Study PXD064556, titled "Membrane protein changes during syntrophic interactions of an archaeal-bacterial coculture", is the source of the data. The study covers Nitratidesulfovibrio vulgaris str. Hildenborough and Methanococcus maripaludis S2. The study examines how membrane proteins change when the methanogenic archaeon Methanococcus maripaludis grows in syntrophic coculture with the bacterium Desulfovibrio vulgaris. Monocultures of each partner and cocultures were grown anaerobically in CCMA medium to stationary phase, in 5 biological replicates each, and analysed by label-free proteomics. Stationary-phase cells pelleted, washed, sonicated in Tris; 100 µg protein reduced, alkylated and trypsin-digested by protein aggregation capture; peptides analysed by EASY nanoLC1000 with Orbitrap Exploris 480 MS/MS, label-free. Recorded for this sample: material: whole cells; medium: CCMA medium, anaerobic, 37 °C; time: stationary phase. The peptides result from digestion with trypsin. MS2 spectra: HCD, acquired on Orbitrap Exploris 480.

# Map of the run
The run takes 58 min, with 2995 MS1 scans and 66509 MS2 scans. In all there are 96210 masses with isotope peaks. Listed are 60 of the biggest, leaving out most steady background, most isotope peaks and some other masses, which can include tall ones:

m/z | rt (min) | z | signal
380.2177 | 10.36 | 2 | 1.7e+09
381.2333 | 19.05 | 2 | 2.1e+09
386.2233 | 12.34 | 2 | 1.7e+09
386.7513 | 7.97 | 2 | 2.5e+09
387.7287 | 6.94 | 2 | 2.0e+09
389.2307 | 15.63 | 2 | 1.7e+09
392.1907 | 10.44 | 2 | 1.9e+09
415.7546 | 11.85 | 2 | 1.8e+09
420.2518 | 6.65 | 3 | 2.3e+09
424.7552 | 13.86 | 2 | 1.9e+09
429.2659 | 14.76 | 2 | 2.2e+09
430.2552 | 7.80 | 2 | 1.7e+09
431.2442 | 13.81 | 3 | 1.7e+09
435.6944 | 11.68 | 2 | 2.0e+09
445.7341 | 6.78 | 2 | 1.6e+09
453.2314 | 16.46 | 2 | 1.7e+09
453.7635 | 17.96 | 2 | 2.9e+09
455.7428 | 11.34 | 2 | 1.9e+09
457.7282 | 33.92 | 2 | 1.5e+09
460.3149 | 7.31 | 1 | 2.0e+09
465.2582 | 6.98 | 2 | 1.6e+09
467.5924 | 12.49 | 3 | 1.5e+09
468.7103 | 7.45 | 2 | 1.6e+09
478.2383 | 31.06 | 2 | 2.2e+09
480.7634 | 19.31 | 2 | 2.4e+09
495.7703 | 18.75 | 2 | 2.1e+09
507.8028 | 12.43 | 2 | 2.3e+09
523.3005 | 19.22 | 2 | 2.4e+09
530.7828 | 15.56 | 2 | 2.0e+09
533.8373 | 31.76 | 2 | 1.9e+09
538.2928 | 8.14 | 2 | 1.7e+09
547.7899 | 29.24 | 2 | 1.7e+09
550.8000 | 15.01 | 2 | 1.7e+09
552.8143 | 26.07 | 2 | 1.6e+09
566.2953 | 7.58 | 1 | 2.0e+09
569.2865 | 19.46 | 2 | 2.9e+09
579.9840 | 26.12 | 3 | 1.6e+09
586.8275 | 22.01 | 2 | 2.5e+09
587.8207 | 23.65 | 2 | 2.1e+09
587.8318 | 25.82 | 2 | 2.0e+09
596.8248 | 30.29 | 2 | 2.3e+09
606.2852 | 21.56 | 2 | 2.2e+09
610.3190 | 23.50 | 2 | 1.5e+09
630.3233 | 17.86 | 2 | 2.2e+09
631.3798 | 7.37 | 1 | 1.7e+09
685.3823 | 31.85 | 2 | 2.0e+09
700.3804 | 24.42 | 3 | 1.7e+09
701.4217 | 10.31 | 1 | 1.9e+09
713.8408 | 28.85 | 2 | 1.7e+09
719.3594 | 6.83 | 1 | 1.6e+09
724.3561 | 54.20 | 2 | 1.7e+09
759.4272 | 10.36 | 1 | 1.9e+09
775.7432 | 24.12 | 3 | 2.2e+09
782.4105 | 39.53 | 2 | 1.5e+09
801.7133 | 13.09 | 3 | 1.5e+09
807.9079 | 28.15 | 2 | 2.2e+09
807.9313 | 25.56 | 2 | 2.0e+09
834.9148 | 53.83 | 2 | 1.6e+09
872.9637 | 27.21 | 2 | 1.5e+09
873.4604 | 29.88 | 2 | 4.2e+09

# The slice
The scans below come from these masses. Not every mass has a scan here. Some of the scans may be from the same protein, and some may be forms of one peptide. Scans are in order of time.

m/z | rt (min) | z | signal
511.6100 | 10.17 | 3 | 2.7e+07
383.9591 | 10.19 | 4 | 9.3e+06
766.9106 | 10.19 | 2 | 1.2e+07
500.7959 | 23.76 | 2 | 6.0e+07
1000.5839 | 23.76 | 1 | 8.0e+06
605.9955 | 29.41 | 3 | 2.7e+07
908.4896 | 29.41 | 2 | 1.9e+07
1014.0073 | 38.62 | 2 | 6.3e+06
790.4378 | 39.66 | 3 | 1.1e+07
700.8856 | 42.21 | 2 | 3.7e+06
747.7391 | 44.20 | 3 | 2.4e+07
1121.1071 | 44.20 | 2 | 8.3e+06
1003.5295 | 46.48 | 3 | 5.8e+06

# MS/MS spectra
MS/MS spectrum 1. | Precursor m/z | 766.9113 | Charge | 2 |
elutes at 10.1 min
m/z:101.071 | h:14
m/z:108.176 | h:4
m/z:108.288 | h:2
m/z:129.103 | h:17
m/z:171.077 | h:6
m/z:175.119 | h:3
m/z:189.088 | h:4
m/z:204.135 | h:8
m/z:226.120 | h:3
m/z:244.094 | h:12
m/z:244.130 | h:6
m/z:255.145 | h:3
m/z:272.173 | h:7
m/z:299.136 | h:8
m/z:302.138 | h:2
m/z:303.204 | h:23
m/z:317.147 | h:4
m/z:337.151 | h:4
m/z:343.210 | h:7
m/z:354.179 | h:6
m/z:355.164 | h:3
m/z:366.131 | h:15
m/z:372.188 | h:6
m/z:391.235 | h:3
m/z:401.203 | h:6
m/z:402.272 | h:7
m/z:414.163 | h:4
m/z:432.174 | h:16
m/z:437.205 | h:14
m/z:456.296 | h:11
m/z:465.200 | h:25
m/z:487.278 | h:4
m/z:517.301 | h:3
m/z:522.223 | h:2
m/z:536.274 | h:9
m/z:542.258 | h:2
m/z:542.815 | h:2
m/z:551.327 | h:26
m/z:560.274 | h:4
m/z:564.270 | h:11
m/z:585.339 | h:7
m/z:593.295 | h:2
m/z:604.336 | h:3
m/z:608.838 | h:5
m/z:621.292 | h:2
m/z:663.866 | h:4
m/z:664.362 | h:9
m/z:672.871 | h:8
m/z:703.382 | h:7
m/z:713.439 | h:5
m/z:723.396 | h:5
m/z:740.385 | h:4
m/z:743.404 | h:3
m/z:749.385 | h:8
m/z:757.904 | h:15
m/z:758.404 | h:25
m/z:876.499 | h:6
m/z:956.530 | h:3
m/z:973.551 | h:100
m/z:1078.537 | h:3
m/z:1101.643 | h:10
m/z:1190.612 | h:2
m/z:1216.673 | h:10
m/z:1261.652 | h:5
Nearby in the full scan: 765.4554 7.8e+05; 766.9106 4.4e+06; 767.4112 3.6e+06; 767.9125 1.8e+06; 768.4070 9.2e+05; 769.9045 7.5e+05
Explained peaks:
imm. Q: 101.071
b2-H2O: 171.077
y1: 175.119
b2: 189.088
int QD: 244.094
int DK: 244.130
y2-NH3: 255.145
y2: 272.173
b3-H2O: 299.136
b3: 317.147
y3: 343.210
int QDK: 372.188
b4-H2O: 414.163
b4: 432.174
y4: 456.296
y8^2: 487.278
b5-H2O: 542.258
y9-NH3^2: 542.815
y9^2: 551.327
b5: 560.274
y5: 585.339
y10^2: 608.838
y11-H2O^2: 663.866
y11-NH3^2: 664.362
y11^2: 672.871
y6: 713.439
y12^2: 723.396
prec-H2O^2: 757.904
prec-NH3^2: 758.404
y7: 876.499
y8-NH3: 956.530
y8: 973.551
y9: 1101.643
b10: 1190.612
y10: 1216.673
b11: 1261.652
What it could be:
1. STQDKPYKEIAPR, probability 0.99
From: DNA-binding protein (DVU_2251, Q729U7, Nitratidesulfovibrio vulgaris)

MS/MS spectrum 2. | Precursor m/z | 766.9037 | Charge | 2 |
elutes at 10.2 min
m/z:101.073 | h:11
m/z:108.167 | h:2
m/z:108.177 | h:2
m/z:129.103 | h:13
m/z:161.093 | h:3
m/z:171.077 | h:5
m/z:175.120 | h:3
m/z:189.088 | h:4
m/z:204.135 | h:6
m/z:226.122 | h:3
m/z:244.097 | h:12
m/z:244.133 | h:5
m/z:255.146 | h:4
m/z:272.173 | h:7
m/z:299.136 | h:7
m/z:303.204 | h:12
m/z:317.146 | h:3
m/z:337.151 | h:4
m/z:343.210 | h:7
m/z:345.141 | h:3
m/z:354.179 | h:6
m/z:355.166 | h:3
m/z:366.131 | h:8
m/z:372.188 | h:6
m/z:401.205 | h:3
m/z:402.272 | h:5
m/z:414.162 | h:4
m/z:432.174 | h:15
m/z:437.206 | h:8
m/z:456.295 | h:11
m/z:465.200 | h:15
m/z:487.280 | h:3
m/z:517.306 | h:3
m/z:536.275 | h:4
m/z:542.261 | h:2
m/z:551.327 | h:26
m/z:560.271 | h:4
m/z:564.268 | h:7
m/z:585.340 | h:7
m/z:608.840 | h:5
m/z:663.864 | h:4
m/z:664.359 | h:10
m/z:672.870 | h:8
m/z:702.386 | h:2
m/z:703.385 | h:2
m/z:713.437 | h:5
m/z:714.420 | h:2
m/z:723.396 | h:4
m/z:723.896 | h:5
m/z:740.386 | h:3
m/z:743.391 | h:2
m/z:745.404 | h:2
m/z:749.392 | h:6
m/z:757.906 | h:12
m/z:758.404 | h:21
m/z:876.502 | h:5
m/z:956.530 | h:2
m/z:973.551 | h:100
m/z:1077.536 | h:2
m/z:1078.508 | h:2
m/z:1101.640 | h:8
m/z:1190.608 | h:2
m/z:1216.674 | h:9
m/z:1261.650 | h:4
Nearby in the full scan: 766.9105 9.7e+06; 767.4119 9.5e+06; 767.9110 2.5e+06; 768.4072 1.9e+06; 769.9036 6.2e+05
The same precursor as scan 1 and at about the same time. Shared peaks include that scan's y8, y8^2, y9, y9^2, y10, y10^2, y11^2 and y12^2.
Explained peaks:
imm. Q: 101.073
a2: 161.093
b2-H2O: 171.077
y1: 175.120
b2: 189.088
int DK: 244.133
y2-NH3: 255.146
y2: 272.173
b3-H2O: 299.136
b3: 317.146
y3: 343.210
int TQD: 345.141
int QDK: 372.188
b4-H2O: 414.162
b4: 432.174
y4: 456.295
y8^2: 487.280
b5-H2O: 542.261
y9^2: 551.327
b5: 560.271
y5: 585.340
y10^2: 608.840
y11-H2O^2: 663.864
y11-NH3^2: 664.359
y11^2: 672.870
int PYKEIA: 702.386
y6: 713.437
y12^2: 723.396
y12^2 iso1: 723.896
prec-H2O^2: 757.906
prec-NH3^2: 758.404
y7: 876.502
y8-NH3: 956.530
y8: 973.551
b9: 1077.536
y9: 1101.640
b10: 1190.608
y10: 1216.674
b11: 1261.650
What it could be:
1. STQDKPYKEIAPR, probability 0.90
From: DNA-binding protein (DVU_2251, Q729U7, Nitratidesulfovibrio vulgaris)

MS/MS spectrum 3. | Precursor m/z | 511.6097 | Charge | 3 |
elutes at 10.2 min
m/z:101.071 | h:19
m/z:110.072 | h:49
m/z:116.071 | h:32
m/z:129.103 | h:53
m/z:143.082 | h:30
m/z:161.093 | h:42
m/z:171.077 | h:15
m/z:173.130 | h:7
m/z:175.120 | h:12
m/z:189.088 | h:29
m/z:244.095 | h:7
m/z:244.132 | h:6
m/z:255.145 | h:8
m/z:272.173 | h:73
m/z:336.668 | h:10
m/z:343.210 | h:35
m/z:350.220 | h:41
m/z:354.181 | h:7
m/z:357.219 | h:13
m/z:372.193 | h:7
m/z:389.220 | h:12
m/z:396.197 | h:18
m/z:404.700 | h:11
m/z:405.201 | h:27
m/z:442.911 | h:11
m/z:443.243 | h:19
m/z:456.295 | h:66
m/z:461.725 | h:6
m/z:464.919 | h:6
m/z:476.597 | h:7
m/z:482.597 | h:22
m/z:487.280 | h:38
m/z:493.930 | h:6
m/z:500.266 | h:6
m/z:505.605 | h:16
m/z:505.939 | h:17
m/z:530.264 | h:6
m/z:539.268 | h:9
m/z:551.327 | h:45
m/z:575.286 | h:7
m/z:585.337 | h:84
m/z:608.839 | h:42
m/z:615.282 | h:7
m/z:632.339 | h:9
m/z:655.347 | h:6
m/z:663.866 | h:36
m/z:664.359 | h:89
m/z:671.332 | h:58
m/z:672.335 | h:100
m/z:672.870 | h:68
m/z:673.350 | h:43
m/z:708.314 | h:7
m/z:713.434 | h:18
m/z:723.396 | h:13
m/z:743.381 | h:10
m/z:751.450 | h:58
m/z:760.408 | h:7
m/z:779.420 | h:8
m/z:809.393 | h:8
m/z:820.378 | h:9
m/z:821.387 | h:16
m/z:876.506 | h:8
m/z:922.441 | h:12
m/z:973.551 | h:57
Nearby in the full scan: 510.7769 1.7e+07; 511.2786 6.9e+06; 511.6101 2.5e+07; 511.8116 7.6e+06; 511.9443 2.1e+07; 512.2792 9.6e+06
The same neutral mass as scan 1, at another charge and at about the same time. Recurring here: that scan's y6, y7, y8, y8^2, y9^2, y10^2, y11^2 and y12^2.
Explained peaks:
imm. Q: 101.071
a2: 161.093
b2-H2O: 171.077
y1: 175.120
b2: 189.088
int QD: 244.095
int DK: 244.132
y2-NH3: 255.145
y2: 272.173
y3: 343.210
y6^2: 357.219
int KPY: 389.220
y4: 456.295
y12^3: 482.597
y8^2: 487.280
prec-H2O^3: 505.605
prec-NH3^3: 505.939
b9-H2O^2: 530.264
b9^2: 539.268
y9^2: 551.327
y5: 585.337
y10^2: 608.839
y11-H2O^2: 663.866
y11-NH3^2: 664.359
y11^2: 672.870
y6: 713.434
y12^2: 723.396
y7: 876.506
y8: 973.551
What it could be:
1. STQDKPYKEIAPR, probability 0.99
From: DNA-binding protein (DVU_2251, Q729U7, Nitratidesulfovibrio vulgaris)

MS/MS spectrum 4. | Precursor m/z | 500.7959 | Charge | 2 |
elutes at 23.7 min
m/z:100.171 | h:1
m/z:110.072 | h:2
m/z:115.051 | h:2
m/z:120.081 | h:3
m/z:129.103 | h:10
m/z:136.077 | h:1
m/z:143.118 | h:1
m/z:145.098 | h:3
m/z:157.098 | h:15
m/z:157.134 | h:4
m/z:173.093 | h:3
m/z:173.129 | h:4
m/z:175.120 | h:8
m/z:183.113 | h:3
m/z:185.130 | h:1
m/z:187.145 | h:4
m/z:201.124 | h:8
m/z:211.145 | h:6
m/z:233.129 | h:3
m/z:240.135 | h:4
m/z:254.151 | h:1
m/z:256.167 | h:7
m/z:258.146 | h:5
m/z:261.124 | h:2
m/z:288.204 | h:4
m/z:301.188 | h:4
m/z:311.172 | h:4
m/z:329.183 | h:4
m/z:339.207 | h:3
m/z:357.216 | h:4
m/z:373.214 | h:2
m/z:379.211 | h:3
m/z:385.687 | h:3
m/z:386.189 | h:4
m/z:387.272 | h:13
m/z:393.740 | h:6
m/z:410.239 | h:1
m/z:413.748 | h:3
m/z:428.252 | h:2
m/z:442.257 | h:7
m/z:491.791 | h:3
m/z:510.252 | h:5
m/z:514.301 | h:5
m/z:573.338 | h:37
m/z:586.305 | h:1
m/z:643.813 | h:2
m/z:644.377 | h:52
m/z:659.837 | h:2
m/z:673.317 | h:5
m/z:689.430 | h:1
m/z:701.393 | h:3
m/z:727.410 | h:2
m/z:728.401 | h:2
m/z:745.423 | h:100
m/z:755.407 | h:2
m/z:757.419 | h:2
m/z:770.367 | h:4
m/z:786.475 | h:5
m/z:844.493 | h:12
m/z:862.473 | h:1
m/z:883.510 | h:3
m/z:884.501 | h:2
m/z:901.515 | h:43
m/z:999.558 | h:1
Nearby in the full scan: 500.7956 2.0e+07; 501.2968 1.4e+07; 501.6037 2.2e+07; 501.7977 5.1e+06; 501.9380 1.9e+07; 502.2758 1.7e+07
Explained peaks:
a2: 129.103
int TA-CO: 145.098
b2: 157.098
int TA: 173.093
int VT-CO: 173.129
y1: 175.120
int VT-H2O: 183.113
int VT: 201.124
int GVT-H2O: 240.135
b3: 256.167
int GVT: 258.146
y2: 288.204
int GVTA: 329.183
b4-H2O: 339.207
b4: 357.216
y7^2: 373.214
y3: 387.272
b5-H2O: 410.239
y8-H2O^2: 413.748
b5: 428.252
y9-H2O^2: 442.257
prec-H2O^2: 491.791
y5: 573.338
y6: 644.377
y7-H2O: 727.410
y7-NH3: 728.401
y7: 745.423
y8: 844.493
y9-H2O: 883.510
y9: 901.515
What it could be:
1. VGVTAADVLR, probability 0.99
From: DNA-binding protein (DVU_2251, Q729U7, Nitratidesulfovibrio vulgaris)
Further peaks fit a co-eluting peptide: GGDPYMFGR (2+), giving b2 115.051, y3 379.211, y4 510.252, y5 673.317, y6 770.367

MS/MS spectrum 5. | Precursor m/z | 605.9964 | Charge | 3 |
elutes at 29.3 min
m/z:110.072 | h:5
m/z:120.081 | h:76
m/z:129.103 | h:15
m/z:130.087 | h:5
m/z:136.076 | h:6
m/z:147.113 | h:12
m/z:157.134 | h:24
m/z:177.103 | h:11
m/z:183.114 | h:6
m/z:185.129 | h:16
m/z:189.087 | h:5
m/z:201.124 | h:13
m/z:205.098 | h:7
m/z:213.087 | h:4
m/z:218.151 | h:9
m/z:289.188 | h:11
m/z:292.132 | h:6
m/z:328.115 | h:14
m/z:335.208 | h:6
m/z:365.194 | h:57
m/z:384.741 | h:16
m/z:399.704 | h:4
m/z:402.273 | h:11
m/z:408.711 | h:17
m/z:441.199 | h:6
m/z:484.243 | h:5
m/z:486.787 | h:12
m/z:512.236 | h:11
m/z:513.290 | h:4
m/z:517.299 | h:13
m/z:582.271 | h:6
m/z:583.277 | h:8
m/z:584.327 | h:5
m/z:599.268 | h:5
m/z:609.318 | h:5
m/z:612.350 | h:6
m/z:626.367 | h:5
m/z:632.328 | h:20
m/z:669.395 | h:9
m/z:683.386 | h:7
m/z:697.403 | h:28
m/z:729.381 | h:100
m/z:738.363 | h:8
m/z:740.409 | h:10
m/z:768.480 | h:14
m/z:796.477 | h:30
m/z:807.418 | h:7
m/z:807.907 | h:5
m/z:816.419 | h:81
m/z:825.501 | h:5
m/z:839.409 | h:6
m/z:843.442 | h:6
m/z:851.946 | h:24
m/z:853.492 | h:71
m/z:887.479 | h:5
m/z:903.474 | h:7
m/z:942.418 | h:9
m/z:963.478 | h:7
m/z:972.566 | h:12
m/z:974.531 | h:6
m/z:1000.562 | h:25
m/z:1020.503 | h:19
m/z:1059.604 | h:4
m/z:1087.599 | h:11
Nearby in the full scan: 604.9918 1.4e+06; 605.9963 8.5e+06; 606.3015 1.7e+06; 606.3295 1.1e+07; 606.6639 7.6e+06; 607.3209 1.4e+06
Explained peaks:
imm. F: 120.081
y1-H2O: 129.103
y1-NH3: 130.087
y1: 147.113
a2: 157.134
int GF-CO: 177.103
b2: 185.129
y2-NH3: 201.124
int GF: 205.098
int PD: 213.087
y2: 218.151
y3: 289.188
int GFS: 292.132
int PDD: 328.115
y7^2: 365.194
y8-H2O^2: 399.704
y4: 402.273
y8^2: 408.711
int PDDL: 441.199
int PDDLA: 512.236
y5: 517.299
int PDDLAA: 583.277
b6: 626.367
y6: 632.328
b7: 697.403
y7: 729.381
a8: 768.480
b8: 796.477
y16-H2O^2: 807.418
y16-NH3^2: 807.907
y8: 816.419
a9: 825.501
y17^2: 851.946
b9: 853.492
y9: 963.478
a10: 972.566
b10: 1000.562
y10: 1020.503
a11: 1059.604
b11: 1087.599
What it could be:
1. LAGLRDAVGFSPDDLAAK, probability 0.99
From: DNA-binding protein (DVU_2251, Q729U7, Nitratidesulfovibrio vulgaris)

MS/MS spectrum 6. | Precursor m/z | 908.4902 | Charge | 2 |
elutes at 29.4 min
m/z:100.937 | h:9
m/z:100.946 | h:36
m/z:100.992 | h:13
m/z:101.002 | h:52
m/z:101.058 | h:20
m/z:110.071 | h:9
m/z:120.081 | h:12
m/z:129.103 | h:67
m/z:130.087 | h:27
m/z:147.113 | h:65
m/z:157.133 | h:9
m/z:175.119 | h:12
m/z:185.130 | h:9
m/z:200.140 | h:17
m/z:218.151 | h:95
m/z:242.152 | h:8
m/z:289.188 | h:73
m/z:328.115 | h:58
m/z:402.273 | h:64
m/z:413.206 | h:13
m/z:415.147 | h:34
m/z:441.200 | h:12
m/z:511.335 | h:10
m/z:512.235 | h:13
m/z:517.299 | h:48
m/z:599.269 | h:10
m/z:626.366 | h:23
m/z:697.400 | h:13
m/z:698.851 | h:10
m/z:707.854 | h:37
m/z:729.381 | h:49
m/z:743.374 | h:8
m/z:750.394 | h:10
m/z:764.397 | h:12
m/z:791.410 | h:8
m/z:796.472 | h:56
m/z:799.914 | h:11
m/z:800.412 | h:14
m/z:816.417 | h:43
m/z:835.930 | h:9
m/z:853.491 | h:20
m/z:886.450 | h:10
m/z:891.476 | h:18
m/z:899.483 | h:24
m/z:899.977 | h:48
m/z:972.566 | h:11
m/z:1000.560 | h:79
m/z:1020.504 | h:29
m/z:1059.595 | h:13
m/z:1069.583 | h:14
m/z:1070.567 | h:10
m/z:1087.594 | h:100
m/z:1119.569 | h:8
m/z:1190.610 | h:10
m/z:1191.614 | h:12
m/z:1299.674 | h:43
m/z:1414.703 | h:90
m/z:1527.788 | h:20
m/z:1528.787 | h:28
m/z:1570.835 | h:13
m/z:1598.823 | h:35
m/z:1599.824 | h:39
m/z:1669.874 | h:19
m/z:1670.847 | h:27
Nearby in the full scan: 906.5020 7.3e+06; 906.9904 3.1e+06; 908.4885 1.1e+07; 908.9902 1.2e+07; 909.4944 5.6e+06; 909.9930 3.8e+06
Same neutral mass as scan 5, at another charge and at about the same time. Shared peaks include scan 5's y1, y2, y3, y4, y5, y7, y8 and y10.
Explained peaks:
imm. F: 120.081
y1-H2O: 129.103
y1-NH3: 130.087
y1: 147.113
a2: 157.133
b2: 185.130
y2-H2O: 200.140
y2: 218.151
b3: 242.152
y3: 289.188
int PDD: 328.115
y4: 402.273
int SPDD: 415.147
int PDDL: 441.200
b5: 511.335
int PDDLA: 512.235
y5: 517.299
b6: 626.366
b7: 697.400
b14-H2O^2: 698.851
b14^2: 707.854
y7: 729.381
b15^2: 764.397
b16-NH3^2: 791.410
b8: 796.472
b16^2: 799.914
b16^2 iso1: 800.412
y8: 816.417
b9: 853.491
prec-H2O^2: 899.483
prec-NH3^2: 899.977
a10: 972.566
b10: 1000.560
y10: 1020.504
a11: 1059.595
b11-H2O: 1069.583
b11-NH3: 1070.567
b11: 1087.594
y11: 1119.569
y12: 1190.610
y12 iso1: 1191.614
b13: 1299.674
b14: 1414.703
b15: 1527.788
b15 iso1: 1528.787
a16: 1570.835
b16: 1598.823
b16 iso1: 1599.824
b17: 1669.874
What it could be:
1. LAGLRDAVGFSPDDLAAK, probability 0.99
From: DNA-binding protein (DVU_2251, Q729U7, Nitratidesulfovibrio vulgaris)

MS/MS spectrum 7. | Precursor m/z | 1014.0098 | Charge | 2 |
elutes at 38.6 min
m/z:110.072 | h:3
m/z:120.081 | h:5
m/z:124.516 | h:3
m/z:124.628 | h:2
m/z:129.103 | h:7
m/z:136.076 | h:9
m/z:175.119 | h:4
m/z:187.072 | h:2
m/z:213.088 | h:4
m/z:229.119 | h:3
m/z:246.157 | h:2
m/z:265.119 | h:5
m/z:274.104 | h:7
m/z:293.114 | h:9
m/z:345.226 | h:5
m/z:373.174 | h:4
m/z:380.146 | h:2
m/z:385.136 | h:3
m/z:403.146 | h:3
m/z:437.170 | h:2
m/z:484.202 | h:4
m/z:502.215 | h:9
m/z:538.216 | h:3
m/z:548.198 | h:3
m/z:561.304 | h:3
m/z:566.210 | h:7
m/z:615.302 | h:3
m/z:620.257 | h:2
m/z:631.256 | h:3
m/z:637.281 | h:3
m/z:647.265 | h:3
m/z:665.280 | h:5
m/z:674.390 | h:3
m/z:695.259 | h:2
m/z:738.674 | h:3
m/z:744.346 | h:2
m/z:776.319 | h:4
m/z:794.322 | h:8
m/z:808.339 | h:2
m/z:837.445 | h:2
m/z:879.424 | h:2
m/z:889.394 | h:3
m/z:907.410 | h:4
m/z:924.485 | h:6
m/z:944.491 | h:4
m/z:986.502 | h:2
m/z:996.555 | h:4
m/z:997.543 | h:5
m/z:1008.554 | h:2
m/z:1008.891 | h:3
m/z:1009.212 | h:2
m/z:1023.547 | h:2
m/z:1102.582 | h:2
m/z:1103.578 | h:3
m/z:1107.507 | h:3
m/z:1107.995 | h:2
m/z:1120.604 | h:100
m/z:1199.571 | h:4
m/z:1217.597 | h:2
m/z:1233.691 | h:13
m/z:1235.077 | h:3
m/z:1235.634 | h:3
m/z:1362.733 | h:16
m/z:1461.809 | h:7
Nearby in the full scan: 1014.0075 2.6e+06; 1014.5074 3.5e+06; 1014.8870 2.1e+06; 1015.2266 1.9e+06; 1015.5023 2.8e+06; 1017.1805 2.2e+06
Explained peaks:
imm. Y: 136.076
y1: 175.119
int GE: 187.072
int EV: 229.119
y2: 246.157
a2: 265.119
int ESG: 274.104
b2: 293.114
y3: 345.226
int SGEV: 373.174
b3: 380.146
int ESGE: 403.146
b4: 437.170
a5: 538.216
b5-H2O: 548.198
y5: 561.304
b5: 566.210
a6: 637.281
b6-H2O: 647.265
b6: 665.280
y6: 674.390
b7-H2O: 776.319
b7: 794.322
y7: 837.445
b8-H2O: 889.394
b8: 907.410
y8: 924.485
y9: 1023.547
y10-H2O: 1102.582
y10-NH3: 1103.578
y10: 1120.604
y11: 1233.691
y12: 1362.733
y13: 1461.809
What it could be:
1. YESGEVEIPVSYLTDVAR, probability 0.99
From: DNA-binding protein (DVU_2251, Q729U7, Nitratidesulfovibrio vulgaris)

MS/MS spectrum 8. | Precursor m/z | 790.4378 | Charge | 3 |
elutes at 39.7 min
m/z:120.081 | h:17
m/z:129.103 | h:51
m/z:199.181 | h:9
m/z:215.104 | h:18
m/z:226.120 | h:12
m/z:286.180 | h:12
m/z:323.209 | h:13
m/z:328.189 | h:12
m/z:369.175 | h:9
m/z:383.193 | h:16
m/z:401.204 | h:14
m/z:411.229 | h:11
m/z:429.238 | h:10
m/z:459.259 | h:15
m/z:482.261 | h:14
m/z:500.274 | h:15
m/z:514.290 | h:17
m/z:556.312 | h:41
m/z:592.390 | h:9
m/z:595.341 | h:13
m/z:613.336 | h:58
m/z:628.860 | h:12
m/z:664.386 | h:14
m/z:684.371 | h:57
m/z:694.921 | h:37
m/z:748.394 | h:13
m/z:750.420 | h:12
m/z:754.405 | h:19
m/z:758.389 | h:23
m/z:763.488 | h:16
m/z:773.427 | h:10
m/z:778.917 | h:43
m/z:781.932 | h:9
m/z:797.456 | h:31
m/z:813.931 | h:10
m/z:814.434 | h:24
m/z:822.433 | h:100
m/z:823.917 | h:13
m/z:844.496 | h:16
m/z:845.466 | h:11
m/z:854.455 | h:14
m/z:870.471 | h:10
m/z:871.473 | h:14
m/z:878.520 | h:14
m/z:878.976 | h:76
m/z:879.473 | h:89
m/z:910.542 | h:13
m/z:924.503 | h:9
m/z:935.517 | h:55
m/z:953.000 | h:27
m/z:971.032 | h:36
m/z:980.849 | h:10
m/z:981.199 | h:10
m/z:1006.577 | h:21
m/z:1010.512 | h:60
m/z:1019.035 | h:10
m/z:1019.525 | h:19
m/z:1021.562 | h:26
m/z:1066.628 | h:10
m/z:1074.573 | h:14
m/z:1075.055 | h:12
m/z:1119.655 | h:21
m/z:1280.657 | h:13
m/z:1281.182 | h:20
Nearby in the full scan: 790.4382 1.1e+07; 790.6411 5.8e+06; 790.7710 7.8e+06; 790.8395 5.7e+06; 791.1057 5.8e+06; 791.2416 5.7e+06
Explained peaks:
imm. F: 120.081
y1-H2O: 129.103
b2: 215.104
int LTA: 286.180
b3: 328.189
int DLTA: 401.204
b4-H2O: 411.229
b4: 429.238
b5-H2O: 482.261
b5: 500.274
y10^2: 628.860
y11^2: 664.386
y6: 763.488
y14^2: 778.917
y15^2: 822.433
y16-NH3^2: 870.471
y7: 878.520
y16^2: 878.976
y16^2 iso1: 879.473
y17^2: 935.517
y18^2: 971.032
y8: 1006.577
y19^2: 1021.562
y9: 1119.655
What it could be:
1. VDLTALISGGDAHLQDFTIVRK, probability 0.99
From: DNA-binding protein (DVU_2251, Q729U7, Nitratidesulfovibrio vulgaris)

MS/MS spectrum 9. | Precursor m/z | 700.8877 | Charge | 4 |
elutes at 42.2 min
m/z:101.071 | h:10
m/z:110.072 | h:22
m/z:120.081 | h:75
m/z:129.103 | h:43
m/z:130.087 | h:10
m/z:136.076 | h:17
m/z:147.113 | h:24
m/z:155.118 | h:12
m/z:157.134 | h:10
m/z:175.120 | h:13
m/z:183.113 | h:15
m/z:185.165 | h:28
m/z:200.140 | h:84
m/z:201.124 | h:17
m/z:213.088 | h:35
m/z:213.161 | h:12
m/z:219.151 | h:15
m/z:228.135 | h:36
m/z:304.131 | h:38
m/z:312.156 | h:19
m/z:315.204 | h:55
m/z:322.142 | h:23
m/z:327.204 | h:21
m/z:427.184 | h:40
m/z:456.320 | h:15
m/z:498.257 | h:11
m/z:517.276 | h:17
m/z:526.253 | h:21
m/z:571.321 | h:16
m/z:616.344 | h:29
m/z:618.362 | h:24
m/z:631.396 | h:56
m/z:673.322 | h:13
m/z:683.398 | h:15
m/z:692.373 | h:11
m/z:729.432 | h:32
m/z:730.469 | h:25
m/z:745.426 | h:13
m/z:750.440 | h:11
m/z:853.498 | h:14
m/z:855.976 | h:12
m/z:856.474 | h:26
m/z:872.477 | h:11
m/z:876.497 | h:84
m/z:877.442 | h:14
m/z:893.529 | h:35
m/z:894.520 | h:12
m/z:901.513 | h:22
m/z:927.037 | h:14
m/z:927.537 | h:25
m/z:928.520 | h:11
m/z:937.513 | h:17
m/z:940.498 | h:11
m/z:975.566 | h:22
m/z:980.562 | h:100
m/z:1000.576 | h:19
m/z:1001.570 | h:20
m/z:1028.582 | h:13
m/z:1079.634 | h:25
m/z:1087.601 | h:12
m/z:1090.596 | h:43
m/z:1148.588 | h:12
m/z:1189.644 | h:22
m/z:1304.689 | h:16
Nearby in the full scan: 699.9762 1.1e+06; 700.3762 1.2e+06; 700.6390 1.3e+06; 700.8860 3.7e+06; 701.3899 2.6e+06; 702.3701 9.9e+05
Explained peaks:
imm. F: 120.081
a2: 157.134
y1: 175.120
y7: 745.426
b9: 853.498
y17^2: 855.976
y17^2 iso1: 856.474
y9: 901.513
b19-NH3^2: 940.498
b10: 1000.576
b10 iso1: 1001.570
b11: 1087.601
What it could be:
1. LAGLRDAVGFSPDDLAAKVGVTAADVLR selected as M+3, probability 0.60
From: DNA-binding protein (DVU_2251, Q729U7, Nitratidesulfovibrio vulgaris), if the peptide is right

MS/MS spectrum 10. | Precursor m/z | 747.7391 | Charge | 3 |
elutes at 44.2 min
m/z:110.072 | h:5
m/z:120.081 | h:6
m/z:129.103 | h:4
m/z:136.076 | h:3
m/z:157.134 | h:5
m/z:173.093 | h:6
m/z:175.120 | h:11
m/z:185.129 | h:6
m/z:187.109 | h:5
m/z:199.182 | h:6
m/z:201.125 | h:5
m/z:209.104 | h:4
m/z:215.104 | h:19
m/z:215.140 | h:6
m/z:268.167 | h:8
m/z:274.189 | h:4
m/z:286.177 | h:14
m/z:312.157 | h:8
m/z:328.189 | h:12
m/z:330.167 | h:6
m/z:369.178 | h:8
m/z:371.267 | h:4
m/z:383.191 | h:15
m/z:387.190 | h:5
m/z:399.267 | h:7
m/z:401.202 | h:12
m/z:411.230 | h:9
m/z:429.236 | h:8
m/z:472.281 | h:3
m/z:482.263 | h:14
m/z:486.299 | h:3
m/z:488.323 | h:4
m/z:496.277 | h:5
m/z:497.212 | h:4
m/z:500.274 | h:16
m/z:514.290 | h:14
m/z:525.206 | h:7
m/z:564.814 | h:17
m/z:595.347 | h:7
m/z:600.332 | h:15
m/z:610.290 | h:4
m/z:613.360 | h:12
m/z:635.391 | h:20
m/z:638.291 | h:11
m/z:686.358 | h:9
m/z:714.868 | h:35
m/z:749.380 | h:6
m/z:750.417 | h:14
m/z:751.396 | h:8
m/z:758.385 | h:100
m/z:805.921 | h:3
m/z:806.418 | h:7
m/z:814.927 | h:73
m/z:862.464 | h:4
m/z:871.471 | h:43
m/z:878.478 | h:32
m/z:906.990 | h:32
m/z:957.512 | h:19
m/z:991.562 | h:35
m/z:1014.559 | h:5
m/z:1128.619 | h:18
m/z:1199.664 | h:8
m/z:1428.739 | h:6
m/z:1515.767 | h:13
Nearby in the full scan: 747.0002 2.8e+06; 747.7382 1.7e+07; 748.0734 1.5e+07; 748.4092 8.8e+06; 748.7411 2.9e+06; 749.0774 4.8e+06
Against scan 8, this peptide measures about 128.10 Da lighter. The peaks in common include that scan's b2, b3, b4 and b5. Shifted by that mass, divided by the ion's charge: that scan's y6 to 635.391 (y5 here), y7 to 750.417 (y6 here), y8 to 878.478 (y7 here), y9 to 991.562 (y8 here), y10^2 to 564.814 (y9^2 here).
Explained peaks:
imm. H: 110.072
imm. F: 120.081
int AL-CO: 157.134
int TA: 173.093
y1: 175.120
int AL: 185.129
a2: 187.109
int IS: 201.125
int AH: 209.104
b2: 215.104
int LT: 215.140
int LTA-H2O: 268.167
y2: 274.189
int LTA: 286.177
int DLT-H2O: 312.157
b3: 328.189
int DLT: 330.167
int DLTA: 401.202
b4-H2O: 411.230
b4: 429.236
a5: 472.281
b5-H2O: 482.263
y4: 488.323
b5: 500.274
y9^2: 564.814
b6-H2O: 595.347
y10^2: 600.332
b6: 613.360
y5: 635.391
y12^2: 686.358
y13^2: 714.868
y14-H2O^2: 749.380
y6: 750.417
y14^2: 758.385
y15-H2O^2: 805.921
y15-NH3^2: 806.418
y15^2: 814.927
y16-H2O^2: 862.464
y16^2: 871.471
y7: 878.478
y17^2: 906.990
y18^2: 957.512
y8: 991.562
y9: 1128.619
y10: 1199.664
y13: 1428.739
y14: 1515.767
What it could be:
1. VDLTALISGGDAHLQDFTIVR, probability 0.99
From: DNA-binding protein (DVU_2251, Q729U7, Nitratidesulfovibrio vulgaris)

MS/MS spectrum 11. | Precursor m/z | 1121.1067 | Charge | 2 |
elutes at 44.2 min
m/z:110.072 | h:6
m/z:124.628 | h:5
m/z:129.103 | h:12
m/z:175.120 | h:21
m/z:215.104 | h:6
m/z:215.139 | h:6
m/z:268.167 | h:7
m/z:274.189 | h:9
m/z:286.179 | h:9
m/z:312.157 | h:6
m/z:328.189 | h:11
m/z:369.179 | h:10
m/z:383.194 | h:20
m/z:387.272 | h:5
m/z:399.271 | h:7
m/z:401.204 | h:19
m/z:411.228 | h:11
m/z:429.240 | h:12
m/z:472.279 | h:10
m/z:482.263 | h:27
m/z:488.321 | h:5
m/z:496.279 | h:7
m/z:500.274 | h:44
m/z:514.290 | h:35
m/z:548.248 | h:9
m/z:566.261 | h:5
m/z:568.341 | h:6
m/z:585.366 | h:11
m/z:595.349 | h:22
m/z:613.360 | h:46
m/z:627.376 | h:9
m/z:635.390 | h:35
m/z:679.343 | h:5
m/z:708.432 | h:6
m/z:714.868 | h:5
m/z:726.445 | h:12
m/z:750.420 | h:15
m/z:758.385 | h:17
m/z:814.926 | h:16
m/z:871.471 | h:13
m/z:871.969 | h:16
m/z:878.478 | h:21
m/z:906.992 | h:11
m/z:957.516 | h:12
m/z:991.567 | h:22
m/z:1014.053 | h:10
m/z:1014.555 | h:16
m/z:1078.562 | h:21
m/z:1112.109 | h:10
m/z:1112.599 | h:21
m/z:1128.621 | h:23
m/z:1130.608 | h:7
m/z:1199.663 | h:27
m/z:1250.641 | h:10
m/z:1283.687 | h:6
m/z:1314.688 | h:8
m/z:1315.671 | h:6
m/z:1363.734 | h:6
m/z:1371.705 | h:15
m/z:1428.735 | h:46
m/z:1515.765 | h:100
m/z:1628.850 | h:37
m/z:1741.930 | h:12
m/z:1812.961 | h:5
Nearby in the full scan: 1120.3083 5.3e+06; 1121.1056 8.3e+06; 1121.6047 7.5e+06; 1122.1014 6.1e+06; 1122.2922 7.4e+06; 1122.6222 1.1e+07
Same neutral mass as scan 10, at another charge and at about the same time. Recurring here: that scan's y13, y13^2, y14, y14^2, y15^2, y16^2, y17^2 and y18^2.
Explained peaks:
imm. H: 110.072
y1: 175.120
b2: 215.104
int LT: 215.139
int LTA-H2O: 268.167
y2: 274.189
int LTA: 286.179
b3: 328.189
y3: 387.272
int DLTA: 401.204
b4-H2O: 411.228
b4: 429.240
a5: 472.279
b5-H2O: 482.263
y4: 488.321
b5: 500.274
a6: 585.366
b6-H2O: 595.349
b6: 613.360
y5: 635.390
b7-H2O: 708.432
y13^2: 714.868
b7: 726.445
y6: 750.420
y14^2: 758.385
y15^2: 814.926
y16^2: 871.471
y16^2 iso1: 871.969
y7: 878.478
y17^2: 906.992
y18^2: 957.516
y8: 991.567
y19^2: 1014.053
y19^2 iso1: 1014.555
prec-H2O^2: 1112.109
prec-NH3^2: 1112.599
y9: 1128.621
y10: 1199.663
b13: 1250.641
y11: 1314.688
b14: 1363.734
y12: 1371.705
y13: 1428.735
y14: 1515.765
y15: 1628.850
y16: 1741.930
y17: 1812.961
What it could be:
1. VDLTALISGGDAHLQDFTIVR, probability 0.99
From: DNA-binding protein (DVU_2251, Q729U7, Nitratidesulfovibrio vulgaris)

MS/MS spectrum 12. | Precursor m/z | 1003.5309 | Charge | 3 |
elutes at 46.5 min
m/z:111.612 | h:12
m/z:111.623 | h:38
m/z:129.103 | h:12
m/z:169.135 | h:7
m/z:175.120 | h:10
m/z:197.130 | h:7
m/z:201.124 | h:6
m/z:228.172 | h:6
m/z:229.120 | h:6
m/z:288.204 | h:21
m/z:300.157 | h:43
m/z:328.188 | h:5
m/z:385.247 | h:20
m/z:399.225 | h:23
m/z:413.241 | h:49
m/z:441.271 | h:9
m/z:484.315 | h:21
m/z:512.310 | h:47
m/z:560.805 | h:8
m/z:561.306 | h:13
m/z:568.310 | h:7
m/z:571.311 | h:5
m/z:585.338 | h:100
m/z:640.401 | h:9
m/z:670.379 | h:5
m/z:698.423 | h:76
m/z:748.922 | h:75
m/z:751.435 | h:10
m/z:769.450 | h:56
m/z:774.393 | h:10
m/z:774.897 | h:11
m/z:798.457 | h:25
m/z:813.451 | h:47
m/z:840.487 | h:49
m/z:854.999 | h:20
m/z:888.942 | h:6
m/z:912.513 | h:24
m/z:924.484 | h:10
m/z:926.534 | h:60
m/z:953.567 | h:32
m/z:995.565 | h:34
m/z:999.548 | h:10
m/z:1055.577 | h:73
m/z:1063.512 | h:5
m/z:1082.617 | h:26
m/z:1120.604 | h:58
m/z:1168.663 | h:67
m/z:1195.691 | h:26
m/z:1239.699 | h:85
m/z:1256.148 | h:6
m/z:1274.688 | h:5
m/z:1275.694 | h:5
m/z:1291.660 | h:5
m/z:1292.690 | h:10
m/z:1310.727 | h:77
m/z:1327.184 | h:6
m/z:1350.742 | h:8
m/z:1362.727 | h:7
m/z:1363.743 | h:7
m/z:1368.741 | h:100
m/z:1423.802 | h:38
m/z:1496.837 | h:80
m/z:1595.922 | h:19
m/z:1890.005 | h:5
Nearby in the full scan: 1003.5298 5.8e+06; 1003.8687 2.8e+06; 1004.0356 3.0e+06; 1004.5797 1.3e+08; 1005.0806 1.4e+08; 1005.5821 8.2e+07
Relative to scan 7, this peptide measures about 981.57 Da heavier. The peaks in common include that scan's y1, y5, y8, y10 and y12. Moved by the same mass: scan 7's b2 to 1274.688 (b12 here).
Explained peaks:
a2: 129.103
y1: 175.120
a3: 228.172
y10^2: 560.805
y5: 561.306
b15^2: 774.393
b15^2 iso1: 774.897
y8: 924.484
y10: 1120.604
b12: 1274.688
b12 iso1: 1275.694
y12: 1362.727
What it could be:
1. VGVTAADVLRYESGEVEIPVSYLTDVAR, probability 0.90
From: DNA-binding protein (DVU_2251, Q729U7, Nitratidesulfovibrio vulgaris)

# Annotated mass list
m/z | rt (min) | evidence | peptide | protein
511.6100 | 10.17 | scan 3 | STQDKPYKEIAPR | DNA-binding protein (Q729U7)
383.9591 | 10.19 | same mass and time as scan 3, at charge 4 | STQDKPYKEIAPR | DNA-binding protein (Q729U7)
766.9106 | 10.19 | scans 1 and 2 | STQDKPYKEIAPR | DNA-binding protein (Q729U7)
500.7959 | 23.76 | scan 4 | VGVTAADVLR | DNA-binding protein (Q729U7)
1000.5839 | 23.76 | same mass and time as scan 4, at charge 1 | VGVTAADVLR | DNA-binding protein (Q729U7)
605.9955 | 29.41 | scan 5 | LAGLRDAVGFSPDDLAAK | DNA-binding protein (Q729U7)
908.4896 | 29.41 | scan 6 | LAGLRDAVGFSPDDLAAK | DNA-binding protein (Q729U7)
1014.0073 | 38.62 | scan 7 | YESGEVEIPVSYLTDVAR | DNA-binding protein (Q729U7)
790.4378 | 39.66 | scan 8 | VDLTALISGGDAHLQDFTIVRK | DNA-binding protein (Q729U7)
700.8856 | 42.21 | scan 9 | LAGLRDAVGFSPDDLAAKVGVTAADVLR selected as M+3 (uncertain) | DNA-binding protein (Q729U7), if the peptide is right
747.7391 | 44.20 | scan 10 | VDLTALISGGDAHLQDFTIVR | DNA-binding protein (Q729U7)
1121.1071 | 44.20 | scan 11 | VDLTALISGGDAHLQDFTIVR | DNA-binding protein (Q729U7)
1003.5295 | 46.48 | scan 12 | VGVTAADVLRYESGEVEIPVSYLTDVAR | DNA-binding protein (Q729U7)

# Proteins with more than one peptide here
- Scans 1, 2, 3, 4, 5, 6, 7, 8, 10, 11 and 12: 7 peptides of DNA-binding protein (DVU_2251, Q729U7, Nitratidesulfovibrio vulgaris). These scans cover residues 2-60 and 64-85 of its 186 residues. Scan 9 may belong here too.